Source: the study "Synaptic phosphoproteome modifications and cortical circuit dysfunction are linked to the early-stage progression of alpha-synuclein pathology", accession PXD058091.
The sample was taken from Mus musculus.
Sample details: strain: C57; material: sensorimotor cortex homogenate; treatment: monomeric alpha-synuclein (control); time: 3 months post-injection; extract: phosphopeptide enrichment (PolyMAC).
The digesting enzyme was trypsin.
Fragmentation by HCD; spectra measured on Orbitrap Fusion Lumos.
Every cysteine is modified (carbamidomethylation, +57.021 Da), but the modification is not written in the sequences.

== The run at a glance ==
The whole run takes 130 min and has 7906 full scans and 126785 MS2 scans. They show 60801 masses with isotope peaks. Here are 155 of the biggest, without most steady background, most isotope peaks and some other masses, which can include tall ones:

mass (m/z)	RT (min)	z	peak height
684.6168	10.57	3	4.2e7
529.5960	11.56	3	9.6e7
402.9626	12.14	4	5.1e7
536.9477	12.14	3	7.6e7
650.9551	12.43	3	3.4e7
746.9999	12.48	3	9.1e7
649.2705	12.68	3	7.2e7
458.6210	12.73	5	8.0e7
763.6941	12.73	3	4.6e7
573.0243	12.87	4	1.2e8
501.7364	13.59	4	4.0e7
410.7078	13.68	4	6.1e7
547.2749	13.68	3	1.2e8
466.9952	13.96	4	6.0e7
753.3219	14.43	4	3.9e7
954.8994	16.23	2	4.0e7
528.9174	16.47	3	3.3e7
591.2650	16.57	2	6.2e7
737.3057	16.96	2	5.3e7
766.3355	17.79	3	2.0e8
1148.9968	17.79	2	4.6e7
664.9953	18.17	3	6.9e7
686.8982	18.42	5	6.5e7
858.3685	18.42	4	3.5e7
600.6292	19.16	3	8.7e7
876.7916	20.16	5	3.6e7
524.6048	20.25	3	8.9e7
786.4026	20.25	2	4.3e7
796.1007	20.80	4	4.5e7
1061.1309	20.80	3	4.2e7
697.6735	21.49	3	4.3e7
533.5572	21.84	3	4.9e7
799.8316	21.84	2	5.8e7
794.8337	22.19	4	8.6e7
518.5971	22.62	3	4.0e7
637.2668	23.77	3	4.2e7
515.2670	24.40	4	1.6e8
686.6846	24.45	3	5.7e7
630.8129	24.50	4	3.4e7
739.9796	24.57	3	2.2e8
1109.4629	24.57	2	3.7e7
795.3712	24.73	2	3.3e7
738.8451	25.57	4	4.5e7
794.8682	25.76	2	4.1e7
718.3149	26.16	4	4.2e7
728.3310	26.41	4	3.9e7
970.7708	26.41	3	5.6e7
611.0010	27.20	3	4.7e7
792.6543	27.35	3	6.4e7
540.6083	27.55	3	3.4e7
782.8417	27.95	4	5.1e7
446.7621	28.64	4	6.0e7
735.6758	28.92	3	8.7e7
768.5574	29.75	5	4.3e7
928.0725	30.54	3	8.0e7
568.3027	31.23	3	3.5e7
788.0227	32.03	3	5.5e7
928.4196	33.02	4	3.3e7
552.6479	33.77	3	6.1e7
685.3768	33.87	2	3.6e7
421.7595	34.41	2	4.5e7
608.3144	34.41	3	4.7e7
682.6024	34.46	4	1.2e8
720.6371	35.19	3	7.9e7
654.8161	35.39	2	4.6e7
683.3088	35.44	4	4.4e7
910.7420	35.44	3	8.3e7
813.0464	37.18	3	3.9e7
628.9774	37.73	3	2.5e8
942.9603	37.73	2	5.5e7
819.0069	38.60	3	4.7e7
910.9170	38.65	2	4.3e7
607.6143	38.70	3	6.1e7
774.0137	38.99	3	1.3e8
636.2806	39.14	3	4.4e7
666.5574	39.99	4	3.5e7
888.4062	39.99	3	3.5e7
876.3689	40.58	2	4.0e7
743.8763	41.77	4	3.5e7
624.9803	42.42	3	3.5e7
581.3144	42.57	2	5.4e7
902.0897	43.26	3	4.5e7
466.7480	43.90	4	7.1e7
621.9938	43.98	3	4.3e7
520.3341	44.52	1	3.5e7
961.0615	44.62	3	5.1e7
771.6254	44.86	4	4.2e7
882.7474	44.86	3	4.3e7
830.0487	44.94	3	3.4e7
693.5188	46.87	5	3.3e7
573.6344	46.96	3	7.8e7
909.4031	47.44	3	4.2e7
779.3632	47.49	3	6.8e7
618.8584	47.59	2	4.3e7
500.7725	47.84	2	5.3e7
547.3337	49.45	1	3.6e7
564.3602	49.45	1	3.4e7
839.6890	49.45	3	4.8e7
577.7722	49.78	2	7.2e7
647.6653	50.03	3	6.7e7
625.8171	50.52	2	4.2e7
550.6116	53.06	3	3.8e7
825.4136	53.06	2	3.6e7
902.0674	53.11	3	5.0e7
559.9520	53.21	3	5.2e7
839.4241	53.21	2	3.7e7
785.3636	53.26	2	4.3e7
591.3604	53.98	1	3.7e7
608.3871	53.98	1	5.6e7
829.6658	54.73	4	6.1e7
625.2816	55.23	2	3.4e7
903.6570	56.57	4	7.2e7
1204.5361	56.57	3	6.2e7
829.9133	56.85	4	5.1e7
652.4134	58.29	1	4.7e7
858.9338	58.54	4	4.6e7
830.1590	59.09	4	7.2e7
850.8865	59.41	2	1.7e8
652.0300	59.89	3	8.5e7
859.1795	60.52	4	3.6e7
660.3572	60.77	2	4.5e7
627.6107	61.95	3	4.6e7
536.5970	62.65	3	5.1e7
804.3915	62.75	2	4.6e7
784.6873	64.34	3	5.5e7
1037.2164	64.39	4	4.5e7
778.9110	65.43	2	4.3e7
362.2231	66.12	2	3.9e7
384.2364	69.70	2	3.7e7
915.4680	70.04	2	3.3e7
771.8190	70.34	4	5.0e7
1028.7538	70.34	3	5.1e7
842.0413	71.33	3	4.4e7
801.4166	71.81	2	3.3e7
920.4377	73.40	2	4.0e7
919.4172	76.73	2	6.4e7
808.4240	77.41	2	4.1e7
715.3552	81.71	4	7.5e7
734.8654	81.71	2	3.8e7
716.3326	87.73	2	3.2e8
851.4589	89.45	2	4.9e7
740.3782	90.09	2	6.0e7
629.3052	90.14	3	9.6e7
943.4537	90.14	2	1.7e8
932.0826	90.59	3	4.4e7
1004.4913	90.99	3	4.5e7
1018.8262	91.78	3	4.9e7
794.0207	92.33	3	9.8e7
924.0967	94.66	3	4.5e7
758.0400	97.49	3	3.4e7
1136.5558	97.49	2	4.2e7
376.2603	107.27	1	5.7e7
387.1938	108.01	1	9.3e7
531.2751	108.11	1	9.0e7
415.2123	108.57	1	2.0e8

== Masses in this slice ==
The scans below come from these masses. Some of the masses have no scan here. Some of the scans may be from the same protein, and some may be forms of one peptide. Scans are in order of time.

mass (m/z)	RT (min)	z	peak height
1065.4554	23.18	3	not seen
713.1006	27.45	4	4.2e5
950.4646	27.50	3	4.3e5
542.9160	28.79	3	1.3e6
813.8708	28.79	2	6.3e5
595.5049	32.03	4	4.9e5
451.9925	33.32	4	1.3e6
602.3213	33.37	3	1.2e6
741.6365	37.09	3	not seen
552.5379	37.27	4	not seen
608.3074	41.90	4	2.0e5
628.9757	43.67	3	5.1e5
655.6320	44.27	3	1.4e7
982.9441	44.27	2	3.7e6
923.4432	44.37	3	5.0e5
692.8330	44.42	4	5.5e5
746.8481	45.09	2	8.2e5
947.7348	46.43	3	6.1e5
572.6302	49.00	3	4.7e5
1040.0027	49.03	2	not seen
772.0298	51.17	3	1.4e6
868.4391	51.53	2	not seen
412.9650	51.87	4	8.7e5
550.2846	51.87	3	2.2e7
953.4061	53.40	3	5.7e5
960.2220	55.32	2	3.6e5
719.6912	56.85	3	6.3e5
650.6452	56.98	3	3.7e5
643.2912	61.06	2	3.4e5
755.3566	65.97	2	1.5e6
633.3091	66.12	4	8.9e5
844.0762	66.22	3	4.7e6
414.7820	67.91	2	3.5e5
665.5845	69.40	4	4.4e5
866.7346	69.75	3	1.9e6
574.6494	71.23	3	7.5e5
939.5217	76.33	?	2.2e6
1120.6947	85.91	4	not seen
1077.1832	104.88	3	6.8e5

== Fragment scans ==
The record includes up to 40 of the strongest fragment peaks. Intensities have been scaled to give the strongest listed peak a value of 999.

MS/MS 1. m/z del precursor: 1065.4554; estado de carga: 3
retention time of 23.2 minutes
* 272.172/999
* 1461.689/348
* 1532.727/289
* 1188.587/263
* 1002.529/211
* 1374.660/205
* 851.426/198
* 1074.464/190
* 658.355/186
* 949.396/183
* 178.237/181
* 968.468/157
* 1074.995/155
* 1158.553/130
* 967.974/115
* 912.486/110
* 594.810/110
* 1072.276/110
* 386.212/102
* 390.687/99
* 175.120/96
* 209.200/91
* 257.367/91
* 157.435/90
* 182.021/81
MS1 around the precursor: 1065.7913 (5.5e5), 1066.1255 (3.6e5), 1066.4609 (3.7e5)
Ions assigned: y6 658.355; y9 1002.529; y11 1188.587; y11(2+) 594.810; y13 1374.660; y14 1461.689; y15 1532.727; y20(2+) 968.468; y24(2+) 1158.553; b9-H3PO4 949.396
Best hit: KLSSS(+79.97)ES(+79.97)PAPDTGSSAASGEADTSRPGTQQK
Conf.: outside chance, 25%
Other possibilities: KLSS(+79.97)SES(+79.97)PAPDTGSSAASGEADTSRPGTQQK (outside chance, 25%); KLS(+79.97)SSES(+79.97)PAPDTGSSAASGEADTSRPGTQQK (outside chance, 20%); KLSS(+79.97)S(+79.97)ESPAPDTGSSAASGEADTSRPGTQQK (outside chance, 5%)
Too few site-determining ions to place the modification firmly.
Protein: Kinesin-like protein KIF21A (Kif21a, Q9QXL2), if the peptide is right

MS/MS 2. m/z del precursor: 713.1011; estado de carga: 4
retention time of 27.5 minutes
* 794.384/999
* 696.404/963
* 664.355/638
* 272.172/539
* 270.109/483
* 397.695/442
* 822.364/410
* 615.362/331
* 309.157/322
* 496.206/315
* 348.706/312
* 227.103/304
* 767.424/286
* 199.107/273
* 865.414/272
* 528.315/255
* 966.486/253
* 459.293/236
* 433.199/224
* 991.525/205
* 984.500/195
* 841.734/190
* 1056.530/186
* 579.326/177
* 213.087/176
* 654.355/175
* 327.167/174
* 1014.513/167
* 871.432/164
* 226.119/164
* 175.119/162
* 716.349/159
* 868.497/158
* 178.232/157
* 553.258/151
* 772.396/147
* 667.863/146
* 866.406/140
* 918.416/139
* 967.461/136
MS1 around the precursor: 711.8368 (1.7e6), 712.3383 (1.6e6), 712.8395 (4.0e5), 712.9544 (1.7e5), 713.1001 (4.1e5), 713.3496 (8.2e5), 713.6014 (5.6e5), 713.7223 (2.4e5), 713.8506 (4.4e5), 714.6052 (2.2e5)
Ions assigned: y4 459.293; y7 794.384; y7(2+) 397.695; y8 865.414; y14(2+) 716.349; y20(2+) 1014.513; b3 270.109; b5 496.206; b8 822.364; b17(2+) 871.432; y5-H3PO4 528.315; y7-H3PO4 696.404; y7-H3PO4(2+) 348.706; y9-H3PO4 868.497; int PT 199.107; int PD 213.087; int QP 226.119; int PE 227.103; int NPP 309.157; int PTQ 327.167
Best hit: GPDPEPTQPGTVKNPPEAATAPAS(+79.97)PKSK
Conf.: probable, 85%
Protein: Neural cell adhesion molecule 1 (Ncam1, P13595)

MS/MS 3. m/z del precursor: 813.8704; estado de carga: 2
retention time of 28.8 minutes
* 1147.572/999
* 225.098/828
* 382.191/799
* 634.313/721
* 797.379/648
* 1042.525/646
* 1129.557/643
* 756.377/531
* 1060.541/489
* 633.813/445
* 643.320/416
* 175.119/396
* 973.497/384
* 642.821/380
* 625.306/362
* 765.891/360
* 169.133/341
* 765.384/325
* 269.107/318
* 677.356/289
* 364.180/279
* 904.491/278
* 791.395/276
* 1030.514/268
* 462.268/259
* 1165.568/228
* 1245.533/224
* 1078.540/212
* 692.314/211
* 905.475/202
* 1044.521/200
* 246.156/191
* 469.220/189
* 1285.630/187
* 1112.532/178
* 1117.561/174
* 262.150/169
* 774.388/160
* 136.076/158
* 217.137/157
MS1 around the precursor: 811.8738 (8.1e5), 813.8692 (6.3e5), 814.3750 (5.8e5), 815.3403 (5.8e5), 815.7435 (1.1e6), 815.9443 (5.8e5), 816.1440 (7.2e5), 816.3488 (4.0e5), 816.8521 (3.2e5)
Ions assigned: y1 175.119; y2 262.150; y4 462.268; y6 677.356; y7 791.395; y8 904.491; y11 1245.533; b3 382.191; b4 469.220; y7-NH3 774.388; y9-H3PO4 973.497; y10-H3PO4 1060.541; y11-H3PO4 1147.572; y12-H3PO4(2+) 642.821; b3-H2O 364.180; b12-H3PO4(2+) 634.313; a2 217.137; int HS 225.098; int MH 269.107; y12-H3PO4(2+) M+1 643.320
Best hit: LMHSSS(+79.97)LNNTSISR
Conf.: probable, 90%
Other possibilities: LMHSS(+79.97)SLNNTSISR (outside chance, 5%)
Too few site-determining ions to place the modification firmly.
Protein: Phosphodiesterase (Pde4b, B1AWC9)

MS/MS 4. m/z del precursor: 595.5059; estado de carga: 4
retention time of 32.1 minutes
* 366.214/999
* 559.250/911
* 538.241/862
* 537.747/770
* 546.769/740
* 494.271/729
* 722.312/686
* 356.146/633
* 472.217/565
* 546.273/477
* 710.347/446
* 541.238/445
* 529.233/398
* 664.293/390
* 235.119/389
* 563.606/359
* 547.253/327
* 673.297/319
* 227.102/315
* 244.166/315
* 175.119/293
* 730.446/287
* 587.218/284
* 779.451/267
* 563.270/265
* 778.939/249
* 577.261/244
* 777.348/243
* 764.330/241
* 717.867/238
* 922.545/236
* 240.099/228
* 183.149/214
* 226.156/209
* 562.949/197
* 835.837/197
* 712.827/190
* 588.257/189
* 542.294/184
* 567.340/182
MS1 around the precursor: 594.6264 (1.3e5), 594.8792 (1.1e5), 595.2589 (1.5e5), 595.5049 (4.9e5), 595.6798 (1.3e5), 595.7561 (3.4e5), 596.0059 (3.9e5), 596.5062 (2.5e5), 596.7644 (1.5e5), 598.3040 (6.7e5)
Ions assigned: y3 366.214; y5 494.271; y7 710.347; b4 472.217; b5 559.250; b6 722.312; b10(2+) 588.257; b5-H2O 541.238; b12-H3PO4(2+) 673.297
Best hit: RAEDSYTSQHTS(+79.97)PESEGAPHL
Conf.: uncertain, 40%
Other possibilities: RAEDSYTS(+79.97)QHTSPESEGAPHL (outside chance, 20%); RAEDSYT(+79.97)SQHTSPESEGAPHL (outside chance, 15%); RAEDSYTSQHT(+79.97)SPESEGAPHL (outside chance, 15%)
Too few site-determining ions to place the modification firmly.
Protein: Epidermal growth factor receptor kinase substrate 8-like protein 2 (Eps8l2, Q99K30)

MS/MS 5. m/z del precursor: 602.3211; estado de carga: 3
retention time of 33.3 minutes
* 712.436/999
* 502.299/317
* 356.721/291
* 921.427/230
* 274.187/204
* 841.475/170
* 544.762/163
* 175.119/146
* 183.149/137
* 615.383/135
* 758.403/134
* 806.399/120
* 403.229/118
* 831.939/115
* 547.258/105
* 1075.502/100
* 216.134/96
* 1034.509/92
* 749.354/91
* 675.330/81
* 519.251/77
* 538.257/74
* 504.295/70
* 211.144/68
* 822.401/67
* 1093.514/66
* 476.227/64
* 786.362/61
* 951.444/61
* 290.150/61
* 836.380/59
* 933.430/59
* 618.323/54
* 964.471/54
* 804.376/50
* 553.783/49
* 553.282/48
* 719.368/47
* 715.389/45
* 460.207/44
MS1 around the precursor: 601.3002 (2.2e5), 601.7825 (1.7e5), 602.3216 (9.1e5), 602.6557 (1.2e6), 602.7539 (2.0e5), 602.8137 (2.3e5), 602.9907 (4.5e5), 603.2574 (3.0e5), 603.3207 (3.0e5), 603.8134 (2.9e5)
Ions assigned: y1 175.119; y2 274.187; y3 403.229; y4 502.299; y5 615.383; y6 712.436; y6(2+) 356.721; y7 841.475; y13(2+) 758.403; y14(2+) 831.939; b3 290.150; b8 836.380; b9 964.471; b10 1093.514; b10(2+) 547.258; b10-H2O 1075.502; b10-H2O(2+) 538.257; int PI-CO 183.149; int PI 211.144; int SK 216.134; int SKDE 460.207
Best hit: AAFSKDESKEPIVEVR
Conf.: secure, 99%
Protein: Neural cell adhesion molecule 1 (Ncam1, P13595)
Likely interfering peptide: GIIDSTVSEQR (2+, m/z 602.81): y4 519.251; y5 618.323; y6 719.368; y7 806.399; y8 921.427; y9 1034.509

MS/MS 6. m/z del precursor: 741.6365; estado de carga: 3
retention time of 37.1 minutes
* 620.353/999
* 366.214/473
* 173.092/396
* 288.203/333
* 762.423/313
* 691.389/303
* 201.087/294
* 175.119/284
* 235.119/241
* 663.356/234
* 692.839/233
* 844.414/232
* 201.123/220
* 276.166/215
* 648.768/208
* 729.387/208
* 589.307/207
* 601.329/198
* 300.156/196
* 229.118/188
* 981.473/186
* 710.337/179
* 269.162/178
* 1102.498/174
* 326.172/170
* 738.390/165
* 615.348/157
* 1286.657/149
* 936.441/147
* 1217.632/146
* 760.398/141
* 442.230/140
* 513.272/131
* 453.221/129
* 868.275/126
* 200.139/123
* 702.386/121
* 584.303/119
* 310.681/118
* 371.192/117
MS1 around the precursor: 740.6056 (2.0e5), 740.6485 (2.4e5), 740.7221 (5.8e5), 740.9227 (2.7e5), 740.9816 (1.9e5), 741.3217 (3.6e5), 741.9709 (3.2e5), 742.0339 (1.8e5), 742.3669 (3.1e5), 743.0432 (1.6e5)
Ions assigned: y2 269.162; y3 366.214; y7 710.337; y9 936.441; b2 201.087; a2 173.092
Best hit: AEDSYTSQHTS(+79.97)PESEGAPHL
Conf.: uncertain, 60%
Other possibilities: AEDSYTSQHT(+79.97)SPESEGAPHL (outside chance, 5%); AEDS(+79.97)YTSQHTSPESEGAPHL (outside chance, 5%); AEDSY(+79.97)TSQHTSPESEGAPHL (outside chance, 5%)
Too few site-determining ions to place the modification firmly.
Protein: Epidermal growth factor receptor kinase substrate 8-like protein 2 (Eps8l2, Q99K30), if the peptide is right

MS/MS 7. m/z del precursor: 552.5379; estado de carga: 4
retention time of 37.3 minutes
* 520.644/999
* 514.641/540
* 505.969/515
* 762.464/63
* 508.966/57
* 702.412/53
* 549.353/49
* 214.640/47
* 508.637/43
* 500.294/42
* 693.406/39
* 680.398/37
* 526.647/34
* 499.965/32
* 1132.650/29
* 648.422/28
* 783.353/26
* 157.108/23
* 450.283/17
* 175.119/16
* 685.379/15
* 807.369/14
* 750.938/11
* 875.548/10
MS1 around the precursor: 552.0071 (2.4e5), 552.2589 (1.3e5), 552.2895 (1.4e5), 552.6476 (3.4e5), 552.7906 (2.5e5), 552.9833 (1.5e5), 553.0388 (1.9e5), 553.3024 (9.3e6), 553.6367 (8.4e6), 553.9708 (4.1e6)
Ions assigned: no assignments
Best hit: no peptide assigned

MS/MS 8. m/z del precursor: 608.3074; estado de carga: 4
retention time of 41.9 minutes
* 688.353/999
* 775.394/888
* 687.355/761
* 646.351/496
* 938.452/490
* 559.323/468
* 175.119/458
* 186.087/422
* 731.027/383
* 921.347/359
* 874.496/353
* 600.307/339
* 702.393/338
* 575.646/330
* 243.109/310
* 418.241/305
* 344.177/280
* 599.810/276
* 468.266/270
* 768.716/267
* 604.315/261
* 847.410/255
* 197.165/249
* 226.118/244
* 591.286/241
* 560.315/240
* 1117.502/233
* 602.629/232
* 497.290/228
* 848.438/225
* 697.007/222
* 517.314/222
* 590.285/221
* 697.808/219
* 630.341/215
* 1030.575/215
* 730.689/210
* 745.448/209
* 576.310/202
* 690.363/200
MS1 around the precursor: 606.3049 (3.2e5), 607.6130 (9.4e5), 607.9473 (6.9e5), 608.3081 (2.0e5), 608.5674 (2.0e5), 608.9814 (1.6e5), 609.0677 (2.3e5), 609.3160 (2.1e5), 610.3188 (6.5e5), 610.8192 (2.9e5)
Ions assigned: no assignments
Best hit: no confident match

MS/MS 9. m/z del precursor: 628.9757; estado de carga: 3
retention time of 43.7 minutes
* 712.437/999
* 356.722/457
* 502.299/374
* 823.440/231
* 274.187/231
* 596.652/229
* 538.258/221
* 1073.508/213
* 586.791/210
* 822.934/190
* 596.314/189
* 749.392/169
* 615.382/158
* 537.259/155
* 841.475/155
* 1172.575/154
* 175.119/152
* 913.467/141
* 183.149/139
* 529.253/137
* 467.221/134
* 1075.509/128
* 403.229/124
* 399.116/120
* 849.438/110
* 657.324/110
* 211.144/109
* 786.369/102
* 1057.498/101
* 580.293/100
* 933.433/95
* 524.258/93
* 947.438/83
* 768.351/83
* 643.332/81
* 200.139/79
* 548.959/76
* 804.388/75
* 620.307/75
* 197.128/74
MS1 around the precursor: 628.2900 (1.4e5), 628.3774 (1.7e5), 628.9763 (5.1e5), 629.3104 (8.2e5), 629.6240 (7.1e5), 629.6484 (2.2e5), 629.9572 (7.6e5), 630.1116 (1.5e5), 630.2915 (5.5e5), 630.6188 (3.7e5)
Compared with scan 5, this peptide measures about 79.96 Da heavier. The peaks in common include that scan's y1, y2, y3, y4, y5, y6, y6(2+) and y7.
Ions assigned: y1 175.119; y2 274.187; y3 403.229; y4 502.299; y5 615.382; y6 712.437; y6(2+) 356.722; y7 841.475; b6 620.307; y13-H3PO4(2+) 749.392; y14-H3PO4(2+) 822.934; b10-H3PO4 1075.509; b10-H3PO4(2+) 538.258; b12-H3PO4(2+) 643.332; p-H3PO4(3+) 596.314; int PI-CO 183.149; int PI 211.144; p-H3PO4(3+) M+1 596.652; y14-H3PO4(2+) M+1 823.440
Best hit: AAFSKDES(+79.97)KEPIVEVR
Conf.: probable, 90%
Other possibilities: AAFS(+79.97)KDESKEPIVEVR (outside chance, 5%)
Too few site-determining ions to place the modification firmly.
Protein: Neural cell adhesion molecule 1 (Ncam1, P13595)

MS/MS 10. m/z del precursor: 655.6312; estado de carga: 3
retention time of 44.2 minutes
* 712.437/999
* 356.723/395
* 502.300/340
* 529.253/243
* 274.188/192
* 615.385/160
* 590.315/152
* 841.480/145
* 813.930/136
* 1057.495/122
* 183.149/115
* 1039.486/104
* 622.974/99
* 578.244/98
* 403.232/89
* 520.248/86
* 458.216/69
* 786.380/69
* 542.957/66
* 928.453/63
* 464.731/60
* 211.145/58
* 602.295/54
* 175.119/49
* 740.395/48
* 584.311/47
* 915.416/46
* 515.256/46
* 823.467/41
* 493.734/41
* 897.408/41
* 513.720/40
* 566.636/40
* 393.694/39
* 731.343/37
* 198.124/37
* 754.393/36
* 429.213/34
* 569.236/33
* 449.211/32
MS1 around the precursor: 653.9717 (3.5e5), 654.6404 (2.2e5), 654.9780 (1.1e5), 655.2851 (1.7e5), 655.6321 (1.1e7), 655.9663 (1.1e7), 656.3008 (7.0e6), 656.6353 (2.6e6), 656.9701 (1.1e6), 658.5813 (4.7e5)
Relative to scan 9, the neutral mass is about 79.97 Da heavier. The peaks in common include scan 9's y1, y2, y3, y4, y5, y6, y6(2+) and y7.
Ions assigned: y1 175.119; y2 274.188; y3 403.232; y4 502.300; y5 615.385; y6 712.437; y6(2+) 356.723; y7 841.480; y7-H2O 823.467; b6-H3PO4 602.295; b7-H3PO4 731.343; b9-H3PO4(2+) 513.720; b10-H3PO4(2+) 578.244; p-H3PO4(3+) 622.974; int PI-CO 183.149; int PI 211.145
Best hit: AAFS(+79.97)KDES(+79.97)KEPIVEVR
Conf.: secure, 99%
Protein: Neural cell adhesion molecule 1 (Ncam1, P13595)

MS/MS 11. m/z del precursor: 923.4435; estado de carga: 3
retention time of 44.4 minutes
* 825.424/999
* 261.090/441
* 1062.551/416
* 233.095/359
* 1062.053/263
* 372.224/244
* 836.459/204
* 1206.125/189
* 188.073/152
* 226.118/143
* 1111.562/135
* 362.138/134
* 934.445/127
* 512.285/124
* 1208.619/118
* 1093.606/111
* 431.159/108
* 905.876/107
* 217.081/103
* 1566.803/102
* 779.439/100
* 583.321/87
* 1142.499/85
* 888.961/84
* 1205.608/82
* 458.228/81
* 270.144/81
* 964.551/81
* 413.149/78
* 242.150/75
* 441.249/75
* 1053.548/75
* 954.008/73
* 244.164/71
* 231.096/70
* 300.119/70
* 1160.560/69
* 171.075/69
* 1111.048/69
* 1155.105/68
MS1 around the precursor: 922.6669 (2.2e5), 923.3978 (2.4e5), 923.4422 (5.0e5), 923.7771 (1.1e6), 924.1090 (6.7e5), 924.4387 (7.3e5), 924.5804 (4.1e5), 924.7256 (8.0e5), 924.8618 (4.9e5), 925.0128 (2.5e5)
Ions assigned: y3 372.224; y9 934.445; y10 1062.551; y20(2+) 1111.048; y21(2+) 1160.560; b2 261.090; b3 362.138; y4-H3PO4 441.249; y5-H3PO4 512.285; y6-H3PO4 583.321; y8-H3PO4 779.439; y9-H3PO4 836.459; y10-H3PO4 964.551; y11-H3PO4 1093.606; y12-H3PO4 1208.619; y15-H3PO4 1566.803; y18-H3PO4(2+) 954.008; y20-H3PO4(2+) 1062.053; y22-H3PO4(2+) 1155.105; y23-H3PO4(2+) 1205.608; b4-H2O 431.159; a2 233.095; int SE 217.081; int PQ 226.118; int ET 231.096; int IQ 242.150; int SEIQ 458.228
Best hit: METSVSEIQVETKDEKGPVAAS(+79.97)PQK
Conf.: secure, 99%
Protein: A-kinase anchor protein 5 (Akap5, D3YVF0)

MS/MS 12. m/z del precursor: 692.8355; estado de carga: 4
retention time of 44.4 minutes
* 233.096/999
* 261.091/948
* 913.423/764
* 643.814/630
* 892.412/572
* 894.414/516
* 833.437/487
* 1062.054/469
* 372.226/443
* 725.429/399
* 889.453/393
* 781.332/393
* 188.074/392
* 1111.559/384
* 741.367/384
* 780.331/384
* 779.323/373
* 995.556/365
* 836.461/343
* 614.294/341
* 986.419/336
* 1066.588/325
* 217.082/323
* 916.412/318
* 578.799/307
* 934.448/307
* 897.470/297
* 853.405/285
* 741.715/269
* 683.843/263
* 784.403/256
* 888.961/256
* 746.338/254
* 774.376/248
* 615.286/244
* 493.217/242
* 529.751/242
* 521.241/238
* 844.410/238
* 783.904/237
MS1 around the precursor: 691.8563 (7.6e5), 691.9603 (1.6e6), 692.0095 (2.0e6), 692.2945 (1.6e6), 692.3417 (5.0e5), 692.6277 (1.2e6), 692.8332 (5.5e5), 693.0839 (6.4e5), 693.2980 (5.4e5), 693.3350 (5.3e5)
The same neutral mass as scan 11, at another charge and at about the same time. The peaks in common include scan 11's b2, y3 and y9.
Ions assigned: y3 372.226; y9 934.448; b2 261.091; y9-H3PO4 836.461; y9-H2O 916.412; y15-H3PO4(2+) 783.904; y16-H3PO4(2+) 833.437; y17-H3PO4(2+) 897.470; y20-H3PO4(2+) 1062.054; a2 233.096; y15-H3PO4(2+) M+1 784.403
Best hit: METSVSEIQVETKDEKGPVAAS(+79.97)PQK
Conf.: probable, 90%
Protein: A-kinase anchor protein 5 (Akap5, D3YVF0)

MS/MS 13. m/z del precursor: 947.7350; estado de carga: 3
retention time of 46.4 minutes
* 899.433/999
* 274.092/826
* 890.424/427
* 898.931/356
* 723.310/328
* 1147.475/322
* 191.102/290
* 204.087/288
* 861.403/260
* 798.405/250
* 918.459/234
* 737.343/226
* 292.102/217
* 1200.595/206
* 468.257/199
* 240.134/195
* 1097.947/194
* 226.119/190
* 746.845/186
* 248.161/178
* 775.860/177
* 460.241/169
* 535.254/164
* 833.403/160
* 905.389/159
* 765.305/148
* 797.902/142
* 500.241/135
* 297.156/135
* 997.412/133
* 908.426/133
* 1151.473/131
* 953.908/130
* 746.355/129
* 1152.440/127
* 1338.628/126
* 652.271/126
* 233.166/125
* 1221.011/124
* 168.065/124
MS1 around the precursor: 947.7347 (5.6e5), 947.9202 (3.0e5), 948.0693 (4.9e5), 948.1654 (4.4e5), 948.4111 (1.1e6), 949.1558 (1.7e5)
Ions assigned: y2 191.102; y10 1147.475; b7 652.271; b8 723.310; b12 1151.473; b18(2+) 905.389; b20-H3PO4(2+) 997.412
Best hit: SPSGGEHAPSEDSGKDRDS(+79.97)DEAVFLTA
Conf.: uncertain, 45%
Other possibilities: SPSGGEHAPSEDS(+79.97)GKDRDSDEAVFLTA (outside chance, 35%); SPSGGEHAPS(+79.97)EDSGKDRDSDEAVFLTA (outside chance, 10%)
Too few site-determining ions to place the modification firmly.
Protein: Phosphatidylinositol-3-phosphate phosphatase MTMR7 (Mtmr7, Q9Z2C9)

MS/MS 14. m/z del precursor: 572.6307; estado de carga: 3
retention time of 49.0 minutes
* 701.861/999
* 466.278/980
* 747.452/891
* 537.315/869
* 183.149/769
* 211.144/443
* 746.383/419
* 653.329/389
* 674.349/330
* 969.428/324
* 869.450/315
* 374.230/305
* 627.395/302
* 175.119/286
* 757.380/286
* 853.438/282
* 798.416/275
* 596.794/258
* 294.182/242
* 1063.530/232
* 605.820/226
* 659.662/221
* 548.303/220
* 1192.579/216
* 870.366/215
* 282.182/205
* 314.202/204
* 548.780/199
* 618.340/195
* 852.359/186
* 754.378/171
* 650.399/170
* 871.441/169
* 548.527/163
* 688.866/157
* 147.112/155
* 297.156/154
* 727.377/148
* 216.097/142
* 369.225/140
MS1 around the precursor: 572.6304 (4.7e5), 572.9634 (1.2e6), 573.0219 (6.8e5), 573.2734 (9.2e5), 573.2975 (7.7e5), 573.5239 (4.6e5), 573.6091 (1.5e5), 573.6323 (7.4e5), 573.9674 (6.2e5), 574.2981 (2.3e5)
Ions assigned: y1 175.119; y3 369.225; y4 466.278; y5 537.315; y6 650.399; y7 747.452; y7(2+) 374.230; b8 870.366; b9 969.428; b8-H2O 852.359; int PIA 282.182
Best hit: KTSS(+79.97)LDSAVPIAPPPR
Conf.: outside chance, 35%
Other possibilities: KT(+79.97)SSLDSAVPIAPPPR (outside chance, 20%); KTS(+79.97)SLDSAVPIAPPPR (outside chance, 20%); KTSSLDS(+79.97)AVPIAPPPR (outside chance, 10%)
Too few site-determining ions to place the modification firmly.
Protein: E3 ubiquitin-protein ligase SH3RF1 (Sh3rf1, Q69ZI1)

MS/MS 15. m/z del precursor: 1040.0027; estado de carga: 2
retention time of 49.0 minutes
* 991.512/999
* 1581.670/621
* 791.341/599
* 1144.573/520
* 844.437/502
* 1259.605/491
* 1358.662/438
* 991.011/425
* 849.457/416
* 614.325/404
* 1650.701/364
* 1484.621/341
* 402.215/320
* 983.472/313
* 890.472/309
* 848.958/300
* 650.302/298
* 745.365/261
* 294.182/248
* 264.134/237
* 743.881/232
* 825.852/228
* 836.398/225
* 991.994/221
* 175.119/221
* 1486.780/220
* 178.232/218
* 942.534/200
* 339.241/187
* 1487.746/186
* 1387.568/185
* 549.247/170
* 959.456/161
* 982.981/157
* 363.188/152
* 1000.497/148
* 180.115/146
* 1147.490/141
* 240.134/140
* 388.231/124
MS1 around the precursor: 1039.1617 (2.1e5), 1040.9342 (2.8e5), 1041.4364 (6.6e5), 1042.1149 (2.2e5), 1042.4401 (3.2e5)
Ions assigned: y1 175.119; y3 388.231; y5 614.325; y6 745.365; y7 844.437; y8 959.456; y10 1144.573; y11 1259.605; y12 1358.662; y13 1486.780; y13(2+) 743.881; y15(2+) 848.958; y16-H3PO4(2+) 890.472; p-H3PO4(2+) 991.011; int PIK 339.241; y15(2+) M+1 849.457; p-H3PO4(2+) M+1 991.512
Best hit: SNT(+79.97)PIKVDGKDVMPEVNR
Conf.: probable, 90%
Other possibilities: S(+79.97)NTPIKVDGKDVMPEVNR (outside chance, 10%)
Too few site-determining ions to place the modification firmly.
Protein: Glucose-6-phosphate isomerase (Gpi, P06745)

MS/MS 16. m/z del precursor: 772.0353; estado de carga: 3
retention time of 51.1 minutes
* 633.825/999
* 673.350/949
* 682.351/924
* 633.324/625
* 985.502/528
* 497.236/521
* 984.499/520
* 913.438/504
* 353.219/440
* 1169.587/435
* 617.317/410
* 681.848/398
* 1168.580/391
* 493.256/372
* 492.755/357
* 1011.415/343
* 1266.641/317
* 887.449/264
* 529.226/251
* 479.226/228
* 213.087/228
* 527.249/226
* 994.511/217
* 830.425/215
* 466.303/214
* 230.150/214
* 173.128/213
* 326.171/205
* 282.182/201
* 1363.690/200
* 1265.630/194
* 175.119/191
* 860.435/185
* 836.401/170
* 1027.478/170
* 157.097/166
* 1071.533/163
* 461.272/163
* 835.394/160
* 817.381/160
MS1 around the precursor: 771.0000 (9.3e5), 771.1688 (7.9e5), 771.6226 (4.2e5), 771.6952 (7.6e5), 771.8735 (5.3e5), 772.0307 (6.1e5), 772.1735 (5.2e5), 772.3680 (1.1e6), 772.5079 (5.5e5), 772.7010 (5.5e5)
Ions assigned: y1 175.119; y6 617.317; y9 830.425; y10 887.449; y11 984.499; y11(2+) 492.755; y12 1071.533; y13 1168.580; y14 1265.630; y14(2+) 633.324; y15(2+) 681.848; b6-H3PO4 497.236; y11(2+) M+1 493.256; y14(2+) M+1 633.825; y15(2+) M+1 682.351; y11 M+1 985.502; y13 M+1 1169.587; y14 M+1 1266.641
Best hit: ASPTGT(+79.97)PGTTPPPSPGGGVGGAAWR selected as M+1
Conf.: outside chance, 35%
Other possibilities: AS(+79.97)PTGTPGTTPPPSPGGGVGGAAWR selected as M+1 (outside chance, 35%); ASPTGTPGTT(+79.97)PPPSPGGGVGGAAWR selected as M+1 (outside chance, 10%); ASPT(+79.97)GTPGTTPPPSPGGGVGGAAWR selected as M+1 (outside chance, 5%)
Too few site-determining ions to place the modification firmly.
Protein: Serine/threonine-protein kinase BRSK1 (Brsk1, Q5RJI5)

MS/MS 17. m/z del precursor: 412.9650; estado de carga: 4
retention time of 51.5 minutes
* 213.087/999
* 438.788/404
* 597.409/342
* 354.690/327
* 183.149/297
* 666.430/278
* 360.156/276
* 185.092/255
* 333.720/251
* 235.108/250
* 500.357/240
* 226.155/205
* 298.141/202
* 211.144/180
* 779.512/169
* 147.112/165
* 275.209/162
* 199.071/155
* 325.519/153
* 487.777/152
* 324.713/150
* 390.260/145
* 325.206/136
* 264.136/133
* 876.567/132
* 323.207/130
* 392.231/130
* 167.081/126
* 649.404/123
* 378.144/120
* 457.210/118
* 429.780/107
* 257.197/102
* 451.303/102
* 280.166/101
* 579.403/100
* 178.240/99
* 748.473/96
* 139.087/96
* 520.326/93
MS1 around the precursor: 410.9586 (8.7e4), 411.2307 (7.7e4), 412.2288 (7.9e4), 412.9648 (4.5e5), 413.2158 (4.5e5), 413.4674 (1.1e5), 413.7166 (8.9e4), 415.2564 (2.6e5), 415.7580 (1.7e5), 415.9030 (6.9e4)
Ions assigned: y1 147.112; y2 275.209; y4 500.357; y5 597.409; y8(2+) 487.777; y8(3+) 325.519; y2-H2O 257.197; y6-H3PO4 666.430; y6-H3PO4(2+) 333.720; y7-H3PO4 779.512; y7-H3PO4(2+) 390.260; y8-H3PO4 876.567; y8-H3PO4(2+) 438.788; b2-H2O 199.071; b3-H2O 298.141; int PPK 323.207; int PDF 360.156; int PLS(+79.97) 378.144; int PPKK 451.303; int PDFP 457.210
Best hit: ESVPDFPLS(+79.97)PPKKK
Conf.: secure, 99%
Protein: Stathmin (Stmn1, P54227)

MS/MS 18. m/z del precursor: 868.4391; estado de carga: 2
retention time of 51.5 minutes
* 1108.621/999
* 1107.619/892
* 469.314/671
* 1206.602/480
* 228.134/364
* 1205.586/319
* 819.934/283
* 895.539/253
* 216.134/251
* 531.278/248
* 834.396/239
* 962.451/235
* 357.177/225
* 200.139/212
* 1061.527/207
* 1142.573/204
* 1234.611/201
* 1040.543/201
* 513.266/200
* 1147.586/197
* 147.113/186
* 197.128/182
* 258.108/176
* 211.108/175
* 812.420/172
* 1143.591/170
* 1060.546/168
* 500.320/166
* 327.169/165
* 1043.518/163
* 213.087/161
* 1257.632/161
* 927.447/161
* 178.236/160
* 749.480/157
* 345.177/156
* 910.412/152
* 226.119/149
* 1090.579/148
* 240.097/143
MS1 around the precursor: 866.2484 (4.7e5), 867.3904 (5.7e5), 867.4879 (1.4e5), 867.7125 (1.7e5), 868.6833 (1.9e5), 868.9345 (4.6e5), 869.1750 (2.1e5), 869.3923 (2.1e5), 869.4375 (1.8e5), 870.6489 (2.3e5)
Ions assigned: y1 147.113; y4 469.314; b2 216.134; b3 345.177; b5 531.278; y8-H3PO4 895.539; y10-H3PO4 1107.619; b3-H2O 327.169; b5-H2O 513.266; y10-H3PO4 M+1 1108.621
Best hit: SKESVPDFPLS(+79.97)PPKK
Conf.: probable, 90%
Protein: Stathmin (Stmn1, P54227)

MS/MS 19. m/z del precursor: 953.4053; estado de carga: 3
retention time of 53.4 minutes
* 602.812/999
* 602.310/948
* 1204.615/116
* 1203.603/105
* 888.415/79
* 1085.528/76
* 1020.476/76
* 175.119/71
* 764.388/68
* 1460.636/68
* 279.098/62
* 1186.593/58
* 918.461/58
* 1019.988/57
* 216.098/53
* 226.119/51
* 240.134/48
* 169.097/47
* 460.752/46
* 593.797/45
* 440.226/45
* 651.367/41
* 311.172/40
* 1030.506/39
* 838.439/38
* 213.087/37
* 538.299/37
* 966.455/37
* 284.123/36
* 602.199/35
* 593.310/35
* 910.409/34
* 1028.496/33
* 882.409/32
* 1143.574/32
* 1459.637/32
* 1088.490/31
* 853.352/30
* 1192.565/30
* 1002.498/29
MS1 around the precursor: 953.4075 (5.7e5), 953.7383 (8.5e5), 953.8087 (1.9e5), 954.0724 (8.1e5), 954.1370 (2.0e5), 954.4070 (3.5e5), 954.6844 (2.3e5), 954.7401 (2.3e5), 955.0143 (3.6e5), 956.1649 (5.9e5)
Ions assigned: y1 175.119; y4 538.299; y6 764.388; y7(2+) 460.752; y10 1203.603; y10(2+) 602.310; b2 279.098; y10-NH3 1186.593; y10-H2O(2+) 593.310; y10-NH3(2+) 593.797; int PGE 284.123; int PGER 440.226; y10(2+) M+1 602.812; y10 M+1 1204.615
Best hit: YDS(+79.97)QLS(+79.97)SNEEKVDPGERPESYLR
Conf.: outside chance, 35%
Other possibilities: YDS(+79.97)QLSS(+79.97)NEEKVDPGERPESYLR (outside chance, 30%); YDSQLS(+79.97)S(+79.97)NEEKVDPGERPESYLR (outside chance, 20%)
Too few site-determining ions to place the modification firmly.
Protein: Zinc transporter ZIP6 (Slc39a6, Q8C145)

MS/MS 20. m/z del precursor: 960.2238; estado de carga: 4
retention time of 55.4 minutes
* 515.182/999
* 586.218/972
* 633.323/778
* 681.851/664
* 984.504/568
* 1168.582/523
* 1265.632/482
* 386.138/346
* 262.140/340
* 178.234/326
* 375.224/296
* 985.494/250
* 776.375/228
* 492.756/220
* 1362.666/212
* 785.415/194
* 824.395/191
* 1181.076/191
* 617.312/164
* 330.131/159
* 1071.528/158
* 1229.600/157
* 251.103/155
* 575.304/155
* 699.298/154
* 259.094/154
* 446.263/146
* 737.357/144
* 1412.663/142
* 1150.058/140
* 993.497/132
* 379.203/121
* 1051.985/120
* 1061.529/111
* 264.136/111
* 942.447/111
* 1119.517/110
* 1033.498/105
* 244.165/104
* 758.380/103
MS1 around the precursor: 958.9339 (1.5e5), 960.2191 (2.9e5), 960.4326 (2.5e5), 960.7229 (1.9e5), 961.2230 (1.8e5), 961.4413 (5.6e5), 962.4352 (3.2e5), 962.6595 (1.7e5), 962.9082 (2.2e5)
Ions assigned: y6 617.312; y11 984.504; y11(2+) 492.756; y12 1071.528; y13 1168.582; y14 1265.632; y14(2+) 633.323; y15 1362.666; y15(2+) 681.851; b8 737.357; b9 824.395; b21-NH3(2+) 1051.985; b25-H2O(2+) 1229.600
Best hit: SSGGTPLHSPLHTPRAS(+79.97)PTGTPGTTPPPSPGGGVGGAAWR
Conf.: outside chance, 30%
Other possibilities: SSGGTPLHSPLHT(+79.97)PRASPTGTPGTTPPPSPGGGVGGAAWR (outside chance, 15%); SSGGTPLHSPLHTPRASPTGT(+79.97)PGTTPPPSPGGGVGGAAWR (outside chance, 10%)
Too few site-determining ions to place the modification firmly.
Protein: Serine/threonine-protein kinase BRSK1 (Brsk1, Q5RJI5), if the peptide is right

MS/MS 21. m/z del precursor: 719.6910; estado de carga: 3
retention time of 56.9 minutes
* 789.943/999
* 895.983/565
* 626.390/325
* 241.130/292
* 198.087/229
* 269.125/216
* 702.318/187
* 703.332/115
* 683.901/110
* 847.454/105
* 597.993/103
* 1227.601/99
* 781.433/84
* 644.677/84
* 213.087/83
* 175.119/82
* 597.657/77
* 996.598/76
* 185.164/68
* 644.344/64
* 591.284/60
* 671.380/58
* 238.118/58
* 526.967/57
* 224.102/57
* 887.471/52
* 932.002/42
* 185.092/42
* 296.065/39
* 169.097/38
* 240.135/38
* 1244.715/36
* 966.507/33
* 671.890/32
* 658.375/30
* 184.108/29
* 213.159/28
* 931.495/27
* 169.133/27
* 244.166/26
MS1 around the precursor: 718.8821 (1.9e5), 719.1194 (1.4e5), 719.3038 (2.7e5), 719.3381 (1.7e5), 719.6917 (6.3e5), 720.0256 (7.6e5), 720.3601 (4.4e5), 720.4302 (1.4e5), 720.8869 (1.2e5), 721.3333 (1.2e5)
Ions assigned: y1 175.119; y5 658.375; y8 996.598; y10(2+) 626.390; y11(2+) 683.901; y13(2+) 789.943; y14(2+) 847.454; y15(2+) 895.983; y16(2+) 931.495; b3 296.065; y13-NH3(2+) 781.433; y15-NH3(2+) 887.471; b3-H3PO4 198.087; b4-H3PO4 269.125; int AP 169.097; int PD-CO 185.092; int PD 213.087; y16(2+) M+1 932.002
Best hit: GAS(+79.97)APDPDDVRPLKPCLLR
Conf.: secure, 99%
Protein: DNA fragmentation factor subunit alpha (Dffa, O54786)

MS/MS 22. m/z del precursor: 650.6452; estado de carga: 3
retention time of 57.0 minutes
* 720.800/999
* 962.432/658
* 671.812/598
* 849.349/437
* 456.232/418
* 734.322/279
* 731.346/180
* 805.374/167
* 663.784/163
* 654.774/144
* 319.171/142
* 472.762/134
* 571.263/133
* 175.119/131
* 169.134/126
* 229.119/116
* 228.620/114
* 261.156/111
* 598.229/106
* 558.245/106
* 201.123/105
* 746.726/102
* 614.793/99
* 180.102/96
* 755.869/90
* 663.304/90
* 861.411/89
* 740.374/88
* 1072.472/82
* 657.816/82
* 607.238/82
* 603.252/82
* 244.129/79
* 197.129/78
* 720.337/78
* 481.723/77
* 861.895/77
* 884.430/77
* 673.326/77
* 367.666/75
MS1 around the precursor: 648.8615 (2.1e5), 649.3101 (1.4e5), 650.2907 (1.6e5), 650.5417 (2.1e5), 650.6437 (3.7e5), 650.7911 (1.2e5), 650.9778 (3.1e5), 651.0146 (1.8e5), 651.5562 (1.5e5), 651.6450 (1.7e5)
Ions assigned: y1 175.119; y3 319.171; y7 731.346; y10 962.432; y10(2+) 481.723; y13(2+) 671.812; y13-NH3(2+) 663.304
Best hit: SPERHHRSSSGSTHSGSR selected as M+1
Conf.: uncertain, 55%
Other possibilities: LDLM(+15.99)DEGTDARDVLENK (outside chance, 15%)
The evidence is split between these peptides.
Protein: Zinc finger Ran-binding domain-containing protein 2 (Zranb2, Q9R020), if the peptide is right

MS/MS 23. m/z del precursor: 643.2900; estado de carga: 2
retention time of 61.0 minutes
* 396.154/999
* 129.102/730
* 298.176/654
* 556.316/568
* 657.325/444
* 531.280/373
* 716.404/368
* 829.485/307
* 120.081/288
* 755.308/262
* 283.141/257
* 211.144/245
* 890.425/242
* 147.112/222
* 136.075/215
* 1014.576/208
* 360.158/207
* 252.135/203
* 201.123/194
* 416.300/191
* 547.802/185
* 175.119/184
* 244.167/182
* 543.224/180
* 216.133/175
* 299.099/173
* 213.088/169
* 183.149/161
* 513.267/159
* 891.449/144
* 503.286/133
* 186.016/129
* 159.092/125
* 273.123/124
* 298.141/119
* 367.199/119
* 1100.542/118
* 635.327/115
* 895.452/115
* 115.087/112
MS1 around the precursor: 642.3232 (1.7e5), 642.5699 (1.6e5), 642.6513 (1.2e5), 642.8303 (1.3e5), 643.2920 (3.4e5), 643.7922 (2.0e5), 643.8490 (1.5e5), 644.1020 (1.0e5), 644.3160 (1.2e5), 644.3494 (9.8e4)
Ions assigned: y1 186.016; y2 299.099; y3 396.154; y4 543.224; y6 755.308; b2 216.133; b5 531.280; b8 890.425; b10 1100.542; y2-H3PO4 201.123; y3-H3PO4 298.176; y6-H3PO4 657.325; b5-H2O 513.267; a5 503.286; int PL-CO 183.149; int PL 211.144; int PD 213.088; int PDF 360.158; Imm-F 120.081
Best hit: SKESVPDFPLS(+79.97)
Conf.: secure, 99%
Protein: Stathmin (Stmn1, P54227)

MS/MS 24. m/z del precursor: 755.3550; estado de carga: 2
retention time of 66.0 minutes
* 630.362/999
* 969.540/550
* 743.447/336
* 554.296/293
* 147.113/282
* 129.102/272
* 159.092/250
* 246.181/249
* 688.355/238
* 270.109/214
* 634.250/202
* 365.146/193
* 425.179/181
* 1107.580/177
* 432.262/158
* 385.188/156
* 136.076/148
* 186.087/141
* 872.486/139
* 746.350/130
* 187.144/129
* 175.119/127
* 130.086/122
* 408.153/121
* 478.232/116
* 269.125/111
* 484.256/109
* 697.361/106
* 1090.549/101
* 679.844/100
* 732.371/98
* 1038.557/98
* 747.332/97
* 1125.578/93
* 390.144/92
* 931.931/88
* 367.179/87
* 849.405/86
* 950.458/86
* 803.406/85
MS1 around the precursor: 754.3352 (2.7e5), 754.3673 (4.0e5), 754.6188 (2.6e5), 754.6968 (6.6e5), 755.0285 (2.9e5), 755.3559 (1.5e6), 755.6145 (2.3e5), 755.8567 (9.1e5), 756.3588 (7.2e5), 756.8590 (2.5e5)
Ions assigned: y1 147.113; y2 246.181; y3 432.262; y5 630.362; y6 743.447; y7 872.486; y8 969.540; b2 186.087; y1-H2O 129.102; y1-NH3 130.086; y9-H3PO4 1038.557; b3-H2O 269.125; b3-NH3 270.109; p-H2O(2+) 746.350; int PTW-H2O 367.179; int PTW 385.188; int PTWV 484.256; Imm-W 159.092
Best hit: QGTSS(+79.97)PELPTWVK
Conf.: probable, 90%
Other possibilities: QGTS(+79.97)SPELPTWVK (outside chance, 5%)
Too few site-determining ions to place the modification firmly.
Protein: Paralemmin-3 (Palm3, A2TJV2)

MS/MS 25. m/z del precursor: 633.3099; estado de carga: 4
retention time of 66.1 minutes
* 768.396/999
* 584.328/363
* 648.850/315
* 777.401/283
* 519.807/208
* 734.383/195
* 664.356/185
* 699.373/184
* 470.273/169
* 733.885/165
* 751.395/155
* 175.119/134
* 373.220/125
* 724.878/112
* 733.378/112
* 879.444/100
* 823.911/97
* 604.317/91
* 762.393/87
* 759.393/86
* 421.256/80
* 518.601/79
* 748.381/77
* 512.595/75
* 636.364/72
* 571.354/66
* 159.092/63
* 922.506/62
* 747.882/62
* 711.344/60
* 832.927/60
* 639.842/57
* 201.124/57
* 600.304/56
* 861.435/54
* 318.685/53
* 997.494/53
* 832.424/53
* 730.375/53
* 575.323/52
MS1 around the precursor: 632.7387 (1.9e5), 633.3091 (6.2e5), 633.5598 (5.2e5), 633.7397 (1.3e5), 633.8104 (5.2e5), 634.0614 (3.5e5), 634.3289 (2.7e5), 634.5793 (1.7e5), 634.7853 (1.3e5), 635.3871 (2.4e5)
Ions assigned: y1 175.119; y3 373.220; y5 571.354; y8(2+) 470.273; y9(2+) 519.807; y10(2+) 584.328; y11(2+) 648.850; y12(2+) 699.373; b4 421.256; b6 664.356; b7 751.395; b8 879.444; y8-NH3 922.506; y10-H2O(2+) 575.323; y11-H2O(2+) 639.842; y13-H3PO4(2+) 733.885; y14-H3PO4(2+) 777.401; b7-H2O 733.378; b8-H2O 861.435; a6 636.364; Imm-W 159.092; y13-H3PO4(2+) M+1 734.383
Best hit: GLLHGWSQSS(+79.97)TEEVPRDVVPTR
Conf.: probable, 90%
Other possibilities: GLLHGWSQS(+79.97)STEEVPRDVVPTR (outside chance, 5%)
Too few site-determining ions to place the modification firmly.
Protein: Sorbin and SH3 domain-containing protein 2 (Sorbs2, Q3UTJ2)

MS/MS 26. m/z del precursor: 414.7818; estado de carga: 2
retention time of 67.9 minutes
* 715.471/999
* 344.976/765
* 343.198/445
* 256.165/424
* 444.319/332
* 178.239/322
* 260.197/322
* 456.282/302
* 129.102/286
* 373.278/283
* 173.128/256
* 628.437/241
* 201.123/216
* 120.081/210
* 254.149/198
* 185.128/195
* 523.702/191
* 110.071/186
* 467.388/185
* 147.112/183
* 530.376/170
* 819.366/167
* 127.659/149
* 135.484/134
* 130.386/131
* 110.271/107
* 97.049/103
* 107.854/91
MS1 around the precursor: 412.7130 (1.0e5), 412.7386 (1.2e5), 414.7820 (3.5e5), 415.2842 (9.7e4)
Ions assigned: y1 147.112; y2 260.197; y3 373.278; y4 444.319; y6 628.437; y7 715.471; b2 201.123; b5 456.282; y1-H2O 129.102; b3-H2O 254.149; a2 173.128; int AL 185.128; int ALA 256.165; int SALA 343.198
Best hit: ISALALLK
Conf.: probable, 95%
Protein: COP9 signalosome complex subunit 5 (Cops5, O35864)

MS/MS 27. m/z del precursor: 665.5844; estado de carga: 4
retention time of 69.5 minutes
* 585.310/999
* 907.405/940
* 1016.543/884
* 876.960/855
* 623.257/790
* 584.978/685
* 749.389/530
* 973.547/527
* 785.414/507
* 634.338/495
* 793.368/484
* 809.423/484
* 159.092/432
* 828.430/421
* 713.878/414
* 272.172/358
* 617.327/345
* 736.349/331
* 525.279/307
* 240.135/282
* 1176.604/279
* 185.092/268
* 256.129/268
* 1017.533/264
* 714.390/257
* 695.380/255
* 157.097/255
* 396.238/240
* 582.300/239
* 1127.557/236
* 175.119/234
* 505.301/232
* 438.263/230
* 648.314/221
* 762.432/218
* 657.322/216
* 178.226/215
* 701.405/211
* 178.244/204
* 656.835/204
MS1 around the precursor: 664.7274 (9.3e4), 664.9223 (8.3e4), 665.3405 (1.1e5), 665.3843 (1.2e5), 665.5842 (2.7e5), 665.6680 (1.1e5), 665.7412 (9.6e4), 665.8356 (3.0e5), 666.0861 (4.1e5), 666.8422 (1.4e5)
Ions assigned: y5 505.301; y6 634.338; y7 762.432; y8(2+) 438.263; y11 1176.604; y13(2+) 713.878; y14(2+) 749.389; y16(2+) 828.430; y17(2+) 876.960; y17(3+) 584.978; b5 623.257; b6 736.349; b7 793.368; b8 907.405; b21(2+) 1127.557; b4-H3PO4 396.238; b5-H3PO4 525.279; b7-H3PO4 695.380; b8-H3PO4 809.423; int PS-CO 157.097; int PS 185.092; int PSA 256.129; y17(3+) M+1 585.310
Best hit: RGS(+79.97)LELGNPSAAHLGDELKEVSTAK
Conf.: secure, 99%
Protein: Supervillin (Svil, Q8K4L3)

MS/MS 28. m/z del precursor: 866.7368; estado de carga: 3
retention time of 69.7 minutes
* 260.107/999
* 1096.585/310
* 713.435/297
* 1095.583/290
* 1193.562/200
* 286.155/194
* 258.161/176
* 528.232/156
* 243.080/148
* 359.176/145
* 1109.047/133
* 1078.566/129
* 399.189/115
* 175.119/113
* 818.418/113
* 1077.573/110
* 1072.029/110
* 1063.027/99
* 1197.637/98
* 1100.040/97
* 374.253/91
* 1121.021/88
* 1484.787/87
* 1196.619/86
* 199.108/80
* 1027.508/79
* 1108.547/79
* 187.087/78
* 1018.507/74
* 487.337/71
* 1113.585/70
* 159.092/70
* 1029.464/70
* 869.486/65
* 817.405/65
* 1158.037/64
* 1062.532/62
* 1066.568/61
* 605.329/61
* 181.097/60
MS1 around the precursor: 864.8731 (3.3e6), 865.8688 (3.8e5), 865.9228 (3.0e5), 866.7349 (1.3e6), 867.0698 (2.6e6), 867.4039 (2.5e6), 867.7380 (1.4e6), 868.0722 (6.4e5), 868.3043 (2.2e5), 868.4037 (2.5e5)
Ions assigned: y1 175.119; y3 374.253; y4 487.337; y6 713.435; y10 1193.562; b2 260.107; b3 359.176; y8-H3PO4 869.486; y10-H3PO4 1095.583; b2-NH3 243.080; int PT-H2O 181.097; int PT 199.108; int PTAE 399.189; int PTAEE 528.232; y10-H3PO4 M+1 1096.585
Best hit: MQVPTAEEMSSLTPESS(+79.97)PELAKR
Conf.: favoured, 75%
Other possibilities: MQVPTAEEMSSLTPES(+79.97)SPELAKR (outside chance, 15%)
Too few site-determining ions to place the modification firmly.
Protein: Serine/threonine-protein kinase BRSK1 (Brsk1, Q5RJI5)

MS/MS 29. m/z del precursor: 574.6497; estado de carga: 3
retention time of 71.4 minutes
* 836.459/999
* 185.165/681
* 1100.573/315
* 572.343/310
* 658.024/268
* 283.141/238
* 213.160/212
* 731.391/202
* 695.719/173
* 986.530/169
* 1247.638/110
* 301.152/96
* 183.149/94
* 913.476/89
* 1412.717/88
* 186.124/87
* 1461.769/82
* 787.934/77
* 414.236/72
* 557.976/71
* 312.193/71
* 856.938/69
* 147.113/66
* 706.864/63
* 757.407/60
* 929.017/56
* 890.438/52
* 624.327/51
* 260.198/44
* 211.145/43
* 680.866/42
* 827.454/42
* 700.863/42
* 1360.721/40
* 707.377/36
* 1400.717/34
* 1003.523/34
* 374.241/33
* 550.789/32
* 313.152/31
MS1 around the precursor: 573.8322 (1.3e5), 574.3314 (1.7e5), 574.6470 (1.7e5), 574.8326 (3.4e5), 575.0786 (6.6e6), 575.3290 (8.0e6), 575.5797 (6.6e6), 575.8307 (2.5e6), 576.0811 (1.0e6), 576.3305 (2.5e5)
Ions assigned: y5(2+) 313.152; y9 1100.573; y9(2+) 550.789; y12 1412.717; y12(2+) 706.864; b2 213.160; y4-H3PO4 414.236; a2 185.165
Best hit: VIPNPTTVFKIT(+79.97)VGR
Conf.: probable, 85%
Protein: TGF-beta-activated kinase 1 and MAP3K7-binding protein 3 (Tab3, Q571K4)

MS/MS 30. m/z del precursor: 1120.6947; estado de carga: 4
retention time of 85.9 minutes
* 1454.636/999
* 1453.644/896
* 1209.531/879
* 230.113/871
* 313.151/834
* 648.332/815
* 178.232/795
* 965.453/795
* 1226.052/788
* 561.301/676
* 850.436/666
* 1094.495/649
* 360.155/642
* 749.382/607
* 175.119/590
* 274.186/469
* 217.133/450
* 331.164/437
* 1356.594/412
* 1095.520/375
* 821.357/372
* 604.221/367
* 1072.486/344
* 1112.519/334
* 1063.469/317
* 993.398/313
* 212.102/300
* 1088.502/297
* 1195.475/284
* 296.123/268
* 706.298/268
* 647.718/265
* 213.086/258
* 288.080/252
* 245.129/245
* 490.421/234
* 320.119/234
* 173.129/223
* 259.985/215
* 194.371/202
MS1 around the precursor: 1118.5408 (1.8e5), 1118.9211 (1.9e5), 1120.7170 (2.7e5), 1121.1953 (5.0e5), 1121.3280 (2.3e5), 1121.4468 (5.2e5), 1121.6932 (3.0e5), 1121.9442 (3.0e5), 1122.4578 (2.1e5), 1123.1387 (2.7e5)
Ions assigned: y1 175.119; y2 274.186; y5 561.301; y6 648.332; y7 749.382; y8 850.436; y9 965.453; y10 1094.495; y11 1209.531; y12 1356.594; y13 1453.644; b2 230.113; b3 331.164; b2-H2O 212.102; b2-NH3 213.086; b3-H2O 313.151; int PF-CO 217.133; int PF 245.129; int PFD 360.155; y13 M+1 1454.636
Best hit: TQTYPTDWS(+79.97)DDESNNPFSSTDANGDSNPFDEDTTSGTEVR
Conf.: outside chance, 15%
Other possibilities: TQTYPTDWSDDES(+79.97)NNPFSSTDANGDSNPFDEDTTSGTEVR (outside chance, 15%); TQTYPTDWSDDESNNPFS(+79.97)STDANGDSNPFDEDTTSGTEVR (outside chance, 15%); TQTYPTDWSDDESNNPFSS(+79.97)TDANGDSNPFDEDTTSGTEVR (outside chance, 15%)
Too few site-determining ions to place the modification firmly.
Protein: Protein kinase C and casein kinase substrate in neurons protein 2 (Pacsin2, Q9WVE8), if the peptide is right

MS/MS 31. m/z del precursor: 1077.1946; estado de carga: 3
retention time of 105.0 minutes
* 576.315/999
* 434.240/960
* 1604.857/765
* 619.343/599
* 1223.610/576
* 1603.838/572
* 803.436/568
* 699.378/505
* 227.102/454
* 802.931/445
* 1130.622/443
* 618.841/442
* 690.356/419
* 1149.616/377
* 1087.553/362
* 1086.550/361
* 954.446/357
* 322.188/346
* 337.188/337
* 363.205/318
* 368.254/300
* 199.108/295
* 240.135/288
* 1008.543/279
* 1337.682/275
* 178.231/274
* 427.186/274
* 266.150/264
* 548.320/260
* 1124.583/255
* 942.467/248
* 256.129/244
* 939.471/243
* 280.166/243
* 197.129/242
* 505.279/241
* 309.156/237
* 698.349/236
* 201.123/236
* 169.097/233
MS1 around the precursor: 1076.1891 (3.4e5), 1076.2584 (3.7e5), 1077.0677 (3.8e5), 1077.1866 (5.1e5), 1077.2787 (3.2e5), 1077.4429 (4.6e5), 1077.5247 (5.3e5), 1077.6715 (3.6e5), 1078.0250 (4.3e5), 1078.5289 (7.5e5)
Ions assigned: y5 698.349; y7 939.471; y8 1086.550; y9 1223.610; y13 1603.838; y15(2+) 942.467; y8 M+1 1087.553
Best hit: GGGGGGSPGPTAGPEPLS(+79.97)LPGILHFIQHEWAR
Conf.: uncertain, 40%
Other possibilities: GGGGGGS(+79.97)PGPTAGPEPLSLPGILHFIQHEWAR (outside chance, 15%)
Too few site-determining ions to place the modification firmly.
Protein: Striatin-4 (Strn4, P58404), if the peptide is right

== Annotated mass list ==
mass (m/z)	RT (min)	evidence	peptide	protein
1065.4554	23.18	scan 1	KLSSS(+79.97)ES(+79.97)PAPDTGSSAASGEADTSRPGTQQK (only a guess)	Kif21a, if the peptide is right
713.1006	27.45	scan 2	GPDPEPTQPGTVKNPPEAATAPAS(+79.97)PKSK	Ncam1
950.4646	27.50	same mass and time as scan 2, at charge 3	GPDPEPTQPGTVKNPPEAATAPAS(+79.97)PKSK	Ncam1
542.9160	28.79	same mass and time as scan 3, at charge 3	LMHSSS(+79.97)LNNTSISR (site uncertain)	Pde4b
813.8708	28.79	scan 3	LMHSSS(+79.97)LNNTSISR (site uncertain)	Pde4b
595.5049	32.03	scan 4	RAEDSYTSQHTS(+79.97)PESEGAPHL (site uncertain)	Eps8l2
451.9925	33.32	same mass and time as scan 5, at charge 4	AAFSKDESKEPIVEVR	Ncam1
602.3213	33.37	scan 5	AAFSKDESKEPIVEVR	Ncam1
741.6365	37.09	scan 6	AEDSYTSQHTS(+79.97)PESEGAPHL (uncertain)	Eps8l2, if the peptide is right
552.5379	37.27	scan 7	unknown	-
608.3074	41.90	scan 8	unknown	-
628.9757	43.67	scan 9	AAFSKDES(+79.97)KEPIVEVR (site uncertain)	Ncam1
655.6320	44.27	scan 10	AAFS(+79.97)KDES(+79.97)KEPIVEVR	Ncam1
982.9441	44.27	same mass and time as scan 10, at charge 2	AAFS(+79.97)KDES(+79.97)KEPIVEVR	Ncam1
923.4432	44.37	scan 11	METSVSEIQVETKDEKGPVAAS(+79.97)PQK	Akap5
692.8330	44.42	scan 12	METSVSEIQVETKDEKGPVAAS(+79.97)PQK	Akap5
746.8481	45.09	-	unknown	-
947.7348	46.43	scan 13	SPSGGEHAPSEDSGKDRDS(+79.97)DEAVFLTA (site uncertain)	Mtmr7
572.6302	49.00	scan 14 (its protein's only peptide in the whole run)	KTSS(+79.97)LDSAVPIAPPPR (site uncertain)	Sh3rf1 (rests on one peptide)
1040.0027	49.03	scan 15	SNT(+79.97)PIKVDGKDVMPEVNR (site uncertain)	Gpi
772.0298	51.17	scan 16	ASPTGT(+79.97)PGTTPPPSPGGGVGGAAWR selected as M+1 (site uncertain)	Brsk1
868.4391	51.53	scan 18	SKESVPDFPLS(+79.97)PPKK	Stmn1
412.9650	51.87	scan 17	ESVPDFPLS(+79.97)PPKKK	Stmn1
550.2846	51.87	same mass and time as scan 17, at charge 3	ESVPDFPLS(+79.97)PPKKK	Stmn1
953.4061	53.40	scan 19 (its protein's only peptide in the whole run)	YDS(+79.97)QLS(+79.97)SNEEKVDPGERPESYLR (site uncertain)	Slc39a6 (rests on one peptide)
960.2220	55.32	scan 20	SSGGTPLHSPLHTPRAS(+79.97)PTGTPGTTPPPSPGGGVGGAAWR (only a guess)	Brsk1, if the peptide is right
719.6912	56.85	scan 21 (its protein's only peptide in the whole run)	GAS(+79.97)APDPDDVRPLKPCLLR	Dffa (rests on one peptide)
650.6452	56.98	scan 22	SPERHHRSSSGSTHSGSR selected as M+1 (uncertain)	Zranb2, if the peptide is right
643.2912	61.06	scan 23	SKESVPDFPLS(+79.97)	Stmn1
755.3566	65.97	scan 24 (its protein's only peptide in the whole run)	QGTSS(+79.97)PELPTWVK (site uncertain)	Palm3 (rests on one peptide)
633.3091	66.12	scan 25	GLLHGWSQSS(+79.97)TEEVPRDVVPTR (site uncertain)	Sorbs2
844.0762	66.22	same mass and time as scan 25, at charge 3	GLLHGWSQSS(+79.97)TEEVPRDVVPTR (site uncertain)	Sorbs2
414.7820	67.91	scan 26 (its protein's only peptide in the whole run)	ISALALLK	Cops5 (rests on one peptide)
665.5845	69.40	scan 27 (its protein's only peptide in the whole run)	RGS(+79.97)LELGNPSAAHLGDELKEVSTAK	Svil (rests on one peptide)
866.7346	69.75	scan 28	MQVPTAEEMSSLTPESS(+79.97)PELAKR (site uncertain)	Brsk1
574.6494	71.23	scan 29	VIPNPTTVFKIT(+79.97)VGR	Tab3
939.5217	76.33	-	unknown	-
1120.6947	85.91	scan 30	TQTYPTDWS(+79.97)DDESNNPFSSTDANGDSNPFDEDTTSGTEVR (only a guess)	Pacsin2, if the peptide is right
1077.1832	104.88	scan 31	GGGGGGSPGPTAGPEPLS(+79.97)LPGILHFIQHEWAR (only a guess)	Strn4, if the peptide is right

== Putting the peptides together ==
- Scans 2, 5, 9 and 10: 2 peptides of Neural cell adhesion molecule 1 (Ncam1, P13595). These scans cover residues 767-782 and 982-1009 of its 1115 residues.
- Scans 16 and 28: 2 peptides of Serine/threonine-protein kinase BRSK1 (Brsk1, Q5RJI5). These scans cover residues 526-550 and 571-593 of its 778 residues. Scan 20 may belong here too.
- Scans 17, 18 and 23: 3 peptides of Stathmin (Stmn1, P54227). These scans cover residues 28-43 of its 149 residues.